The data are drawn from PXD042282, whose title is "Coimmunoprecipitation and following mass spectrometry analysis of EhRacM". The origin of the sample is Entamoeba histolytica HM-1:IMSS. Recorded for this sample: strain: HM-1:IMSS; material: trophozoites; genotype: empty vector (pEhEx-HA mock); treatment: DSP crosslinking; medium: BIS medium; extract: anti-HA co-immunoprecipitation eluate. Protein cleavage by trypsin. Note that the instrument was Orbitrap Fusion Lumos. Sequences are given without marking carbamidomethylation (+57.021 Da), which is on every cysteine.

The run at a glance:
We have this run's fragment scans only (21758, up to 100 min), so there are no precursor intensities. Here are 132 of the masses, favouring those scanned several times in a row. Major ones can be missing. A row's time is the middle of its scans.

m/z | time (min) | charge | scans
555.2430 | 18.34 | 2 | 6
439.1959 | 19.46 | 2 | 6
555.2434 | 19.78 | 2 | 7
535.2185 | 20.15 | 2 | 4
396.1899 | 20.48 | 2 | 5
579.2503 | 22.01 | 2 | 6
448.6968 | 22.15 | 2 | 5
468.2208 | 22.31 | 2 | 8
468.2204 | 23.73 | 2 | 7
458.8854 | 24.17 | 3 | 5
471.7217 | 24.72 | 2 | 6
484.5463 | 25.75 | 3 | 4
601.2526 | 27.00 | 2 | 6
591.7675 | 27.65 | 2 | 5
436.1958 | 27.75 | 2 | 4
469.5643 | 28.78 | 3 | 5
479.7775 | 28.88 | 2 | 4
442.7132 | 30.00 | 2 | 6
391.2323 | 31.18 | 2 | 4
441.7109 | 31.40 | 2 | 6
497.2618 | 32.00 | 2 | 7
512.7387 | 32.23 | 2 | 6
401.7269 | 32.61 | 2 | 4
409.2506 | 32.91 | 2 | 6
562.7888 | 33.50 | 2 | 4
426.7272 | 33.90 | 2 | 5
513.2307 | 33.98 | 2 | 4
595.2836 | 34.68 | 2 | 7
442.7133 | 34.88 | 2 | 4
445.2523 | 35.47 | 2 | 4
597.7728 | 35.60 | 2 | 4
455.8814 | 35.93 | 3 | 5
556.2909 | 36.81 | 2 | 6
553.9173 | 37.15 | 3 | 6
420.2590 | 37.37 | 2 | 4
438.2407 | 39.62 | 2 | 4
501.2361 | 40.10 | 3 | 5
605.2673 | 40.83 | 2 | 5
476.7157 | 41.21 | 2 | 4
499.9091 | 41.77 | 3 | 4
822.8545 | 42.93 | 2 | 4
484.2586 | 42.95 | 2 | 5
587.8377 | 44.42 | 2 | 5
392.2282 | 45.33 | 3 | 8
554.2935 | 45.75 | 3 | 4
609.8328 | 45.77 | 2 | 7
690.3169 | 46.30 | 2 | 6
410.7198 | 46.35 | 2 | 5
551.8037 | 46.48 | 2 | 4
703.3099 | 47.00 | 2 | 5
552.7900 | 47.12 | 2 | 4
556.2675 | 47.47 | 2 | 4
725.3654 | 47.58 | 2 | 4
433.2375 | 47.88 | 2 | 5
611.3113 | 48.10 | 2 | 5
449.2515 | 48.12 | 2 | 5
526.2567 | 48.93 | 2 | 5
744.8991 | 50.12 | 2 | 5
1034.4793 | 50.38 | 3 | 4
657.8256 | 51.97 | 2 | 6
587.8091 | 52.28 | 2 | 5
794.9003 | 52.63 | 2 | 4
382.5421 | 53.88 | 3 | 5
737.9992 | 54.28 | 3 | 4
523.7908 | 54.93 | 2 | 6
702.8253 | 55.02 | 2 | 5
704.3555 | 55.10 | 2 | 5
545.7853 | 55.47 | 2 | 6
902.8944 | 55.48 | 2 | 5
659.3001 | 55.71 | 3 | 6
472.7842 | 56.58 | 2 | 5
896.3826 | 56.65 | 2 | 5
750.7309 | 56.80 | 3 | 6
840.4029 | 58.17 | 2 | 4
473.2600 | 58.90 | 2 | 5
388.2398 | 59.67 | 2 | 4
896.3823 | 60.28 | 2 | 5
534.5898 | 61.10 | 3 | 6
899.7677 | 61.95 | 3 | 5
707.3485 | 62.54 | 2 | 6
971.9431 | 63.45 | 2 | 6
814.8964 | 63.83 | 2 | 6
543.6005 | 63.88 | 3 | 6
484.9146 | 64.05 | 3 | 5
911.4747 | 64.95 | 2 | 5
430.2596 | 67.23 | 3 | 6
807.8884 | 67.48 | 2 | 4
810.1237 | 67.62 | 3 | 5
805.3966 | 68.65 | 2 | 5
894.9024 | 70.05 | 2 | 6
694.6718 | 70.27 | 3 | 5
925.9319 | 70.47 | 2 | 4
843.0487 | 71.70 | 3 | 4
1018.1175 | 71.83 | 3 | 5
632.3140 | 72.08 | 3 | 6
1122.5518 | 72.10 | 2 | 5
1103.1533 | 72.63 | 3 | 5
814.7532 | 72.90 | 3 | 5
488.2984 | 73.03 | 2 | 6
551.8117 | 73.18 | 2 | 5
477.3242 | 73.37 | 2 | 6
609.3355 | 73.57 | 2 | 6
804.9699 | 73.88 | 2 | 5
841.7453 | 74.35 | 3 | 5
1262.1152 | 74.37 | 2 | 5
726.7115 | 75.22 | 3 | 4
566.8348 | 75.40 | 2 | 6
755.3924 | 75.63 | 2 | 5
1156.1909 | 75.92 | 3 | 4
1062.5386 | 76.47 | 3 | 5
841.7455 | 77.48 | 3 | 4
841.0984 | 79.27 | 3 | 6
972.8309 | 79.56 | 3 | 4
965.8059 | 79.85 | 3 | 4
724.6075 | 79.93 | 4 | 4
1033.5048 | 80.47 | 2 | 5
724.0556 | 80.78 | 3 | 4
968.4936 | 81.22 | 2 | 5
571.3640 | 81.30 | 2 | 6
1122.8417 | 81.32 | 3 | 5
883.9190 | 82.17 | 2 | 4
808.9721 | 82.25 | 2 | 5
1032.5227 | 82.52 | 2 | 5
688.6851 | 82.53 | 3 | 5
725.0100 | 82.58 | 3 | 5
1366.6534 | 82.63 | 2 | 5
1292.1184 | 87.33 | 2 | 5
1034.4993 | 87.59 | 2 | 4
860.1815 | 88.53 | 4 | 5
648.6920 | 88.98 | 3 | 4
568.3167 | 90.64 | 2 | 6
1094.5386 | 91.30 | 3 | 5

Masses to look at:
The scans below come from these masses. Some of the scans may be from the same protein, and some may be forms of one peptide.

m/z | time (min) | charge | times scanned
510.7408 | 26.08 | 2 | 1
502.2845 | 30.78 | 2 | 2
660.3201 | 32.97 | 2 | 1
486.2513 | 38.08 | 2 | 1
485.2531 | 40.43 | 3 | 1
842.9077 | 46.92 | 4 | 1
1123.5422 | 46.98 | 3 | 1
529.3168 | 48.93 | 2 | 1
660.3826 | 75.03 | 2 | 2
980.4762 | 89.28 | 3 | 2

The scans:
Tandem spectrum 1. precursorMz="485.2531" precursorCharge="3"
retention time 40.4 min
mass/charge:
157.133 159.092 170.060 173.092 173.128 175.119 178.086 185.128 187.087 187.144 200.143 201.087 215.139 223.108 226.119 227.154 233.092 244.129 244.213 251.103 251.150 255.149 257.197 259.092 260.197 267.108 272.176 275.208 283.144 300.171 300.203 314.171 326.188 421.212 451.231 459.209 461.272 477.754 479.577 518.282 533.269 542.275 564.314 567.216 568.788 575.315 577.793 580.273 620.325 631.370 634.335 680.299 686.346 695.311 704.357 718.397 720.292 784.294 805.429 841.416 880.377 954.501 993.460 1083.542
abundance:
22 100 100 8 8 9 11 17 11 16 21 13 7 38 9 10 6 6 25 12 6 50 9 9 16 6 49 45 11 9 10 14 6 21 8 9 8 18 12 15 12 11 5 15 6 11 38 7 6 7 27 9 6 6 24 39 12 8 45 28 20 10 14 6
Assignment: WLAELHENADKK
Confidence: 0.99
Source protein: Small GTPase Rab11B (EHI_107250, A0A8U0WPZ4)
Fragment matches: y2 at 275.208, y4 at 461.272, y5 at 575.315, y6 at 704.357, y7 at 841.416, y7²⁺ at 421.212, y8 at 954.501, y8²⁺ at 477.754, y9 at 1083.542, y9²⁺ at 542.275, y10²⁺ at 577.793, y11²⁺ at 634.335, b2 at 300.171, y2-H2O at 257.197, y6-H2O at 686.346, y9-H2O²⁺ at 533.269, y10-H2O²⁺ at 568.788, a2 at 272.176, precursor-NH3³⁺ at 479.577, LAE internal at 314.171, AELH internal at 451.231, Imm-W at 159.092

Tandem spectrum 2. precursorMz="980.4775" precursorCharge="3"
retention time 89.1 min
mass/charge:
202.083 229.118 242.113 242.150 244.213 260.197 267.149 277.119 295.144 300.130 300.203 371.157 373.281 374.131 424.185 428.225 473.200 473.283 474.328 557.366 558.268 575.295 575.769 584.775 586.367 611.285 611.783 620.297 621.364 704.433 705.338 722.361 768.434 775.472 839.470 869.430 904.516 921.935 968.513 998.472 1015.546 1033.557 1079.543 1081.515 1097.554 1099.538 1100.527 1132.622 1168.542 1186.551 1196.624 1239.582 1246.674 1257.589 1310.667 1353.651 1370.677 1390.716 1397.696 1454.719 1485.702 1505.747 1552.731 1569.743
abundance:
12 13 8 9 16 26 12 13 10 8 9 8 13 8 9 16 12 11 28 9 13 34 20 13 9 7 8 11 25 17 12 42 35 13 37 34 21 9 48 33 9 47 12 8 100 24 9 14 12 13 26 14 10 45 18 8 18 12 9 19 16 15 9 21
Assignment: KNNAFFFETSALDGSNVEEAFM[+15.9949]TLLK
Confidence: 0.99
Source protein: Small GTPase Rab11B (EHI_107250, A0A8U0WPZ4)
Fragment matches: y2 at 260.197, y3 at 373.281, y4 at 474.328, y5 at 621.364, y6 at 768.434, y7 at 839.470, y8 at 968.513, y9 at 1097.554, y10 at 1196.624, y11 at 1310.667, y12 at 1397.696, y13 at 1454.719, y14 at 1569.743, b4 at 428.225, b5 at 575.295, b6 at 722.361, b7 at 869.430, b8 at 998.472, b10 at 1186.551, b11 at 1257.589, b12 at 1370.677, b13 at 1485.702, b17²⁺ at 921.935, y5-CH4SO at 557.366, y6-CH4SO at 704.433, y7-CH4SO at 775.472, y8-CH4SO at 904.516, y9-CH4SO at 1033.557, y9-H2O at 1079.543, y10-CH4SO at 1132.622, y11-CH4SO at 1246.674, y13-CH4SO at 1390.716, y14-CH4SO at 1505.747, y14-NH3 at 1552.731, y20-H2O²⁺ at 1100.527, b5-NH3 at 558.268, b6-NH3 at 705.338, b9-H2O at 1081.515, b10-H2O at 1168.542, b10-H2O²⁺ at 584.775, b11-H2O at 1239.582, b11-H2O²⁺ at 620.297, b12-NH3 at 1353.651, SN internal at 202.083, LD internal at 229.118, FF-CO internal at 267.149, FE internal at 277.119, FF internal at 295.144, NNA internal at 300.130, DGSN internal at 374.131, FFE internal at 424.185

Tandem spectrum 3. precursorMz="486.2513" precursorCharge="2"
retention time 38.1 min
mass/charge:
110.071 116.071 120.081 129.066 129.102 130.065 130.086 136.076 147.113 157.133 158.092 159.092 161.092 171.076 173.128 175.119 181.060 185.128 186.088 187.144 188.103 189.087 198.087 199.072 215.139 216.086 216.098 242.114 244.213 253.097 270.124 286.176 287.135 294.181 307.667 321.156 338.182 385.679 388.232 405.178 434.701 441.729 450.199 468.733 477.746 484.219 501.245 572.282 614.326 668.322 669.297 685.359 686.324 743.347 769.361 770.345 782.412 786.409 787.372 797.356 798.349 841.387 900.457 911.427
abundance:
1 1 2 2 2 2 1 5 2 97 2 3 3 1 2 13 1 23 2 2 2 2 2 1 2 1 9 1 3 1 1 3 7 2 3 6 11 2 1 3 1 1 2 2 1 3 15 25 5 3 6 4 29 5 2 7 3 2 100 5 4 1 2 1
Assignment: AITNAYYR
Confidence: 0.99
Source protein: Small GTPase Rab11B (EHI_107250, A0A8U0WPZ4)
Fragment matches: y1 at 175.119, y2 at 338.182, y3 at 501.245, y4 at 572.282, y5 at 686.324, y6 at 787.372, y7 at 900.457, b2 at 185.128, b3 at 286.176, y1-NH3 at 158.092, y2-NH3 at 321.156, y3-NH3 at 484.219, y5-NH3 at 669.297, y6-H2O at 769.361, y6-NH3 at 770.345, y6-NH3²⁺ at 385.679, y7-H2O²⁺ at 441.729, a2 at 157.133, NA internal at 186.088, IT-CO internal at 187.144, TN-CO internal at 188.103, TN-H2O internal at 198.087, IT internal at 215.139, TN internal at 216.098, TNA internal at 287.135, TNAY internal at 450.199, Imm-Y at 136.076

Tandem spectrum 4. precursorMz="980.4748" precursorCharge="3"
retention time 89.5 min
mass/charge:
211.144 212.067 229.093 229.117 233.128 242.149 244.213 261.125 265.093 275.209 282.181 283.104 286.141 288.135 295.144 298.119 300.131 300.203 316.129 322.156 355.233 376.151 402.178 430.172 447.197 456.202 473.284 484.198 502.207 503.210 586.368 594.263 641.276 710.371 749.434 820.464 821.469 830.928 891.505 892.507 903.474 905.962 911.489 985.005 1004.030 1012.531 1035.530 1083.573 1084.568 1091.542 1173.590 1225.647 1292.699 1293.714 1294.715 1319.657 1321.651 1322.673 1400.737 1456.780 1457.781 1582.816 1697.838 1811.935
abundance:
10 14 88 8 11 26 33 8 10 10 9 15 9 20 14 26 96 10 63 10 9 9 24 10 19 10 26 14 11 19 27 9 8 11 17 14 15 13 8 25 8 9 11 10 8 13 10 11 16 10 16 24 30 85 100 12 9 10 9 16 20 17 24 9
Assignment: NNAFFFETSALDGSNVEEAFM[+15.9949]TLLKK
Confidence: 0.90
Source protein: Small GTPase Rab11B (EHI_107250, A0A8U0WPZ4)
Fragment matches: y2 at 275.209, y10 at 1225.647, y14 at 1582.816, y15 at 1697.838, y16²⁺ at 905.962, y18²⁺ at 985.005, y19²⁺ at 1035.530, y21²⁺ at 1173.590, b2 at 229.093, b3 at 300.131, b4 at 447.197, b5 at 594.263, y20-NH3²⁺ at 1091.542, b2-NH3 at 212.067, b3-NH3 at 283.104, b4-NH3 at 430.172, LDG internal at 286.141

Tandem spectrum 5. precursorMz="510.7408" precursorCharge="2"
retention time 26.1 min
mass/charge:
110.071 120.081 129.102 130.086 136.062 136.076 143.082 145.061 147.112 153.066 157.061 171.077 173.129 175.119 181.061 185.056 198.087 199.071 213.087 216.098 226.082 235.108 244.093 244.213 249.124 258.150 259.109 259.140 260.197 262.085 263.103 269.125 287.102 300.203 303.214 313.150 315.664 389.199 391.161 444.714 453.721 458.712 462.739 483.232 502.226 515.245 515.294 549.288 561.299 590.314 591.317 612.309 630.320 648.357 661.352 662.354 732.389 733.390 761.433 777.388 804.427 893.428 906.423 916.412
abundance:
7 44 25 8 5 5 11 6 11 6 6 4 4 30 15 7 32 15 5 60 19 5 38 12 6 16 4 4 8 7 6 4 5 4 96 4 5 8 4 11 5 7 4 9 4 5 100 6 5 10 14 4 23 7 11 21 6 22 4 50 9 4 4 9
Assignment: NEFDPDKR
Confidence: 0.99
Source protein: Small GTPase Rab11B (EHI_107250, A0A8U0WPZ4)
Fragment matches: y1 at 175.119, y2 at 303.214, y4 at 515.294, y4²⁺ at 258.150, y5 at 630.320, y5²⁺ at 315.664, y6 at 777.388, y6²⁺ at 389.199, y7 at 906.423, y7²⁺ at 453.721, b2 at 244.093, b3 at 391.161, y5-H2O at 612.309, y7-H2O²⁺ at 444.714, b2-H2O at 226.082, a2 at 216.098, precursor-NH3²⁺ at 502.226, DP internal at 213.087, FD-CO internal at 235.108, FD internal at 263.103, Imm-F at 120.081

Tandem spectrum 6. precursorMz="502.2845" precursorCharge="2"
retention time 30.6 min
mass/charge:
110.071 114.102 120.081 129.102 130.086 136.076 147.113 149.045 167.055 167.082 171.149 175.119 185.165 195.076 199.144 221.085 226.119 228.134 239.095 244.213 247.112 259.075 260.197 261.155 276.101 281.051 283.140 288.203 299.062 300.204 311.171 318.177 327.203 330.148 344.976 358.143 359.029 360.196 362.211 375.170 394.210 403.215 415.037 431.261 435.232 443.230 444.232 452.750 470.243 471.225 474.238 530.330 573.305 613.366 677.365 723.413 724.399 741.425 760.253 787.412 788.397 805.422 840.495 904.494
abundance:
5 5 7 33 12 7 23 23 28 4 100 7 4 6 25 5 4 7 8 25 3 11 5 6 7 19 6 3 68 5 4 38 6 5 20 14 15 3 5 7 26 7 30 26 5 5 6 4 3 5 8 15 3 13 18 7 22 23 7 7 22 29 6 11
Assignment: VVQM[+15.9949]VIGNK
Confidence: 0.99
Source protein: Small GTPase Rab11B (EHI_107250, A0A8U0WPZ4)
Fragment matches: y1 at 147.113, y2 at 261.155, y3 at 318.177, y4 at 431.261, y5 at 530.330, y6 at 677.365, y7 at 805.422, y7²⁺ at 403.215, y8 at 904.494, y8²⁺ at 452.750, b2 at 199.144, b3 at 327.203, b4 at 474.238, b5 at 573.305, y1-H2O at 129.102, y1-NH3 at 130.086, y6-CH4SO at 613.366, y7-CH4SO at 741.425, y7-NH3 at 788.397, y8-CH4SO at 840.495, y8-NH3²⁺ at 444.232, a2 at 171.149, VQ internal at 228.134, M[+15.9949]V internal at 247.112, QM[+15.9949] internal at 276.101, M[+15.9949]VI internal at 360.196, VQM[+15.9949] internal at 375.170

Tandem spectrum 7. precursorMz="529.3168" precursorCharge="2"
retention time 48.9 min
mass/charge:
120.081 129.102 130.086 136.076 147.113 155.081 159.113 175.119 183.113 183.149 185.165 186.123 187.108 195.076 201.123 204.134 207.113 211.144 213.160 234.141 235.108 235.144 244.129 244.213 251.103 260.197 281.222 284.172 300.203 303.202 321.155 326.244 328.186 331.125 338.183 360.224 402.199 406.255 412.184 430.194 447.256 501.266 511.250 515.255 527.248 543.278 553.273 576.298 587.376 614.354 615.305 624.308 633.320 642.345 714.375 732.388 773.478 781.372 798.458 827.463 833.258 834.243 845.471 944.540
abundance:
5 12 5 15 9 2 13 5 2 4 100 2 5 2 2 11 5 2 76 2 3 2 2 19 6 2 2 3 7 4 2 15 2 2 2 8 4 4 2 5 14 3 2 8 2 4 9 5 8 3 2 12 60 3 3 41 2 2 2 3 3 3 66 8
Assignment: IVLVGESGVGK
Confidence: 0.99
Source protein: Small GTPase Rab11B (EHI_107250, A0A8U0WPZ4)
Fragment matches: y1 at 147.113, y2 at 204.134, y3 at 303.202, y4 at 360.224, y5 at 447.256, y6 at 576.298, y7 at 633.320, y8 at 732.388, y9 at 845.471, y10 at 944.540, b2 at 213.160, b3 at 326.244, y1-H2O at 129.102, y1-NH3 at 130.086, y2-H2O at 186.123, y2-NH3 at 187.108, y7-H2O at 615.305, y8-H2O at 714.375, y9-H2O at 827.463, a2 at 185.165, SGV internal at 244.129, GESG internal at 331.125

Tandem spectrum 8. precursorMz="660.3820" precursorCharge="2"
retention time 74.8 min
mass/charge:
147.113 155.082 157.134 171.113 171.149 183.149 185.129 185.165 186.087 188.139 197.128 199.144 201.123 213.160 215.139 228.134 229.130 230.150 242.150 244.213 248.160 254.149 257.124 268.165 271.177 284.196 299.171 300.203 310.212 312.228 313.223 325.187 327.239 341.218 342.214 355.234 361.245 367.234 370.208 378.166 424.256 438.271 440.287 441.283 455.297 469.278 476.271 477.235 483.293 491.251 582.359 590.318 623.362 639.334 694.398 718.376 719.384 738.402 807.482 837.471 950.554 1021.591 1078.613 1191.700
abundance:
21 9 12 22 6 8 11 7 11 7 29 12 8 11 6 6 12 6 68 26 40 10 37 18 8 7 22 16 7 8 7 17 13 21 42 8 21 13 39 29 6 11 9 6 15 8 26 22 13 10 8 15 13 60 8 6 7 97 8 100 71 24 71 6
Assignment: GALGALVVYDITK
Confidence: 0.99
Source protein: Small GTPase Rab11B (EHI_107250, A0A8U0WPZ4)
Fragment matches: y1 at 147.113, y2 at 248.160, y3 at 361.245, y4 at 476.271, y5 at 639.334, y6 at 738.402, y7 at 837.471, y8 at 950.554, y9 at 1021.591, y10 at 1078.613, y11 at 1191.700, b3 at 242.150, b4 at 299.171, b5 at 370.208, b6 at 483.293, b7 at 582.359, y2-H2O at 230.150, y12-NH3²⁺ at 623.362, a4 at 271.177, a5 at 342.214, a6 at 455.297, AL-CO internal at 157.134, LG internal at 171.113, VV-CO internal at 171.149, AL internal at 185.129, LV-CO internal at 185.165, IT-H2O internal at 197.128, VV internal at 199.144, LV internal at 213.160, IT internal at 215.139, ALV internal at 284.196, LVV internal at 312.228, GALV internal at 341.218, LGAL internal at 355.234, VYD internal at 378.166, VVYD internal at 477.235, VYDI internal at 491.251

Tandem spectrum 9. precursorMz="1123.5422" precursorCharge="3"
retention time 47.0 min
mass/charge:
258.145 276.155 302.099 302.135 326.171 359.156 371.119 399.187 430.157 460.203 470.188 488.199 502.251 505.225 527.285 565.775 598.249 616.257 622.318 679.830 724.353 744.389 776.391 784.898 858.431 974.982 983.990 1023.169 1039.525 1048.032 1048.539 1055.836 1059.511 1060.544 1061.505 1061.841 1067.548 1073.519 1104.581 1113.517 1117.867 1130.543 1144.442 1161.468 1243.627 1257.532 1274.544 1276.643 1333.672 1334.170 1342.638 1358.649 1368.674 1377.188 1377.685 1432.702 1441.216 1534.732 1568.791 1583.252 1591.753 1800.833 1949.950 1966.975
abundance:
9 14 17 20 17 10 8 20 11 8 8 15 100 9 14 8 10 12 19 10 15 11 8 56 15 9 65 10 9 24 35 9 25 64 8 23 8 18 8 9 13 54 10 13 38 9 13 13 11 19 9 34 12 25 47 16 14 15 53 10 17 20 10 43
Assignment: SVDGEQSNTNEIKPATEPIDLGSQNNKPEEK
Confidence: 0.99
Source protein: Small GTPase Rab11B (EHI_107250, A0A8U0WPZ4)
Fragment matches: y2 at 276.155, y4 at 502.251, y6 at 744.389, y7 at 858.431, y9 at 1073.519, y10 at 1130.543, y10²⁺ at 565.775, y11 at 1243.627, y11²⁺ at 622.318, y12 at 1358.649, y12²⁺ at 679.830, y14 at 1568.791, y14²⁺ at 784.898, y18 at 1966.975, y18²⁺ at 983.990, y19²⁺ at 1048.032, y20²⁺ at 1104.581, y23²⁺ at 1276.643, y24²⁺ at 1333.672, y25²⁺ at 1377.188, y26²⁺ at 1441.216, y28³⁺ at 1023.169, y29²⁺ at 1591.753, y29³⁺ at 1061.505, b3 at 302.135, b4 at 359.156, b5 at 488.199, b6 at 616.257, b11 at 1161.468, b12 at 1274.544, b17 at 1800.833, y2-H2O at 258.145, y10-NH3 at 1113.517, y14-NH3²⁺ at 776.391, y18-NH3 at 1949.950, y18-H2O²⁺ at 974.982, y19-NH3²⁺ at 1039.525, y25-NH3²⁺ at 1368.674, y26-NH3²⁺ at 1432.702, y29-NH3²⁺ at 1583.252, b5-H2O at 470.188, b6-H2O at 598.249, b11-NH3 at 1144.442, b12-NH3 at 1257.532, a5 at 460.203, precursor-NH3³⁺ at 1117.867, DGE internal at 302.099, PID internal at 326.171, PATE internal at 399.187, DGEQ internal at 430.157, y19²⁺+i at 1048.539, y29³⁺+i at 1061.841, y24²⁺+i at 1334.170, y25²⁺+i at 1377.685

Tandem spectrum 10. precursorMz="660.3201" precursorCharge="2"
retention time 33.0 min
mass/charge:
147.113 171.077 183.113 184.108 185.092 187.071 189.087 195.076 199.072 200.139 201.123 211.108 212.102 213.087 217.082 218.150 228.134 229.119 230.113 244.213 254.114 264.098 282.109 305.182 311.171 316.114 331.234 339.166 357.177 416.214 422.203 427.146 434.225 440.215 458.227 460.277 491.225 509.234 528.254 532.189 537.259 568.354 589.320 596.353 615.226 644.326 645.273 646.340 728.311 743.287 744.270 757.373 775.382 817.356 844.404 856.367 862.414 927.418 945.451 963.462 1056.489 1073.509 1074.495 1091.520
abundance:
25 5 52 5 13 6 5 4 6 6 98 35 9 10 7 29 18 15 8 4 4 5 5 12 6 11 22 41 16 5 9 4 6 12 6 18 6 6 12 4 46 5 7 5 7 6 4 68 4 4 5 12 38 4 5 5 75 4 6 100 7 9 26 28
Assignment: EVQTSEGEELAK
Confidence: 0.99
Source protein: Small GTPase Rab11B (EHI_107250, A0A8U0WPZ4)
Fragment matches: y1 at 147.113, y2 at 218.150, y3 at 331.234, y4 at 460.277, y5 at 589.320, y6 at 646.340, y7 at 775.382, y8 at 862.414, y9 at 963.462, y10 at 1091.520, b2 at 229.119, b3 at 357.177, b4 at 458.227, y2-H2O at 200.139, y7-H2O at 757.373, y8-H2O at 844.404, y9-H2O at 945.451, y10-H2O at 1073.509, y10-NH3 at 1074.495, y10-H2O²⁺ at 537.259, b2-H2O at 211.108, b3-H2O at 339.166, b4-H2O at 440.215, a2 at 201.123, TS-H2O internal at 171.077, EG internal at 187.071, TS internal at 189.087, SE-H2O internal at 199.072, QT-H2O internal at 212.102, SE internal at 217.082, VQ internal at 228.134, QT internal at 230.113, EGE internal at 316.114, VQTS internal at 416.214

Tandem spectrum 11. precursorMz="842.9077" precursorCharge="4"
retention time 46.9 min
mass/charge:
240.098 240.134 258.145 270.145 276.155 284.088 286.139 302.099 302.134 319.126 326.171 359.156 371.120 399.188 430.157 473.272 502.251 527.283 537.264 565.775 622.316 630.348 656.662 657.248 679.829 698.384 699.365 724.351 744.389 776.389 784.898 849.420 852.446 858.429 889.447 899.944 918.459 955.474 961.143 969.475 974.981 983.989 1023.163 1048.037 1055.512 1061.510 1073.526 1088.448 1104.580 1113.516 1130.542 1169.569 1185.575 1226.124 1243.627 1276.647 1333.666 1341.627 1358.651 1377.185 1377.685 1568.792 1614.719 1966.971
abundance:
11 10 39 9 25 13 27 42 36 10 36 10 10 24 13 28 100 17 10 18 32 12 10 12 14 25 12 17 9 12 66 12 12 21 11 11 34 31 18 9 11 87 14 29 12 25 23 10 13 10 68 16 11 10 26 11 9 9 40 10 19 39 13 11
The same neutral mass as scan 9, in a different charge state and at about the same time. Shared peaks include that scan's y18²⁺, y19²⁺, y20²⁺, y23²⁺, y24²⁺, y25²⁺, y28³⁺ and y29³⁺.
Assignment: SVDGEQSNTNEIKPATEPIDLGSQNNKPEEK
Confidence: 0.99
Source protein: Small GTPase Rab11B (EHI_107250, A0A8U0WPZ4)
Fragment matches: y2 at 276.155, y4 at 502.251, y5 at 630.348, y6 at 744.389, y7 at 858.429, y9 at 1073.526, y9²⁺ at 537.264, y10 at 1130.542, y10²⁺ at 565.775, y11 at 1243.627, y11²⁺ at 622.316, y12 at 1358.651, y12²⁺ at 679.829, y14 at 1568.792, y14²⁺ at 784.898, y15²⁺ at 849.420, y16²⁺ at 899.944, y18 at 1966.971, y18²⁺ at 983.989, y19²⁺ at 1048.037, y20²⁺ at 1104.580, y22²⁺ at 1226.124, y23²⁺ at 1276.647, y24²⁺ at 1333.666, y24³⁺ at 889.447, y25²⁺ at 1377.185, y25³⁺ at 918.459, y26³⁺ at 961.143, y28³⁺ at 1023.163, y29³⁺ at 1061.510, b3 at 302.134, b4 at 359.156, y2-H2O at 258.145, y9-H2O at 1055.512, y10-NH3 at 1113.516, y12-NH3 at 1341.627, y14-NH3²⁺ at 776.389, y18-H2O²⁺ at 974.981, PAT internal at 270.145, DGE-H2O internal at 284.088, DLG internal at 286.139, DGE internal at 302.099, PID internal at 326.171, PATE internal at 399.188, DGEQ internal at 430.157, y25²⁺+i at 1377.685

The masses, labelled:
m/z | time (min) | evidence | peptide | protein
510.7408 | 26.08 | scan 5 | NEFDPDKR | Small GTPase Rab11B (A0A8U0WPZ4)
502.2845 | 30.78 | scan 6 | VVQM[+15.9949]VIGNK | Small GTPase Rab11B (A0A8U0WPZ4)
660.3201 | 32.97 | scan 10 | EVQTSEGEELAK | Small GTPase Rab11B (A0A8U0WPZ4)
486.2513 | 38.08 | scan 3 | AITNAYYR | Small GTPase Rab11B (A0A8U0WPZ4)
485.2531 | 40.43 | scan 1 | WLAELHENADKK | Small GTPase Rab11B (A0A8U0WPZ4)
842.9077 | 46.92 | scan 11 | SVDGEQSNTNEIKPATEPIDLGSQNNKPEEK | Small GTPase Rab11B (A0A8U0WPZ4)
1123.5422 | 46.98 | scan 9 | SVDGEQSNTNEIKPATEPIDLGSQNNKPEEK | Small GTPase Rab11B (A0A8U0WPZ4)
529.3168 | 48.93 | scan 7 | IVLVGESGVGK | Small GTPase Rab11B (A0A8U0WPZ4)
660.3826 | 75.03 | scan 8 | GALGALVVYDITK | Small GTPase Rab11B (A0A8U0WPZ4)
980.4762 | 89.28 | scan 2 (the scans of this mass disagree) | KNNAFFFETSALDGSNVEEAFM[+15.9949]TLLK | Small GTPase Rab11B (A0A8U0WPZ4)

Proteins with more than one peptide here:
- Scans 1, 2, 3, 4, 5, 6, 7, 8, 9, 10 and 11: 10 peptides of Small GTPase Rab11B (EHI_107250, A0A8U0WPZ4). These scans cover residues 13-23, 33-40, 74-94, 104-124, 132-170 and 178-208 of its 211 residues.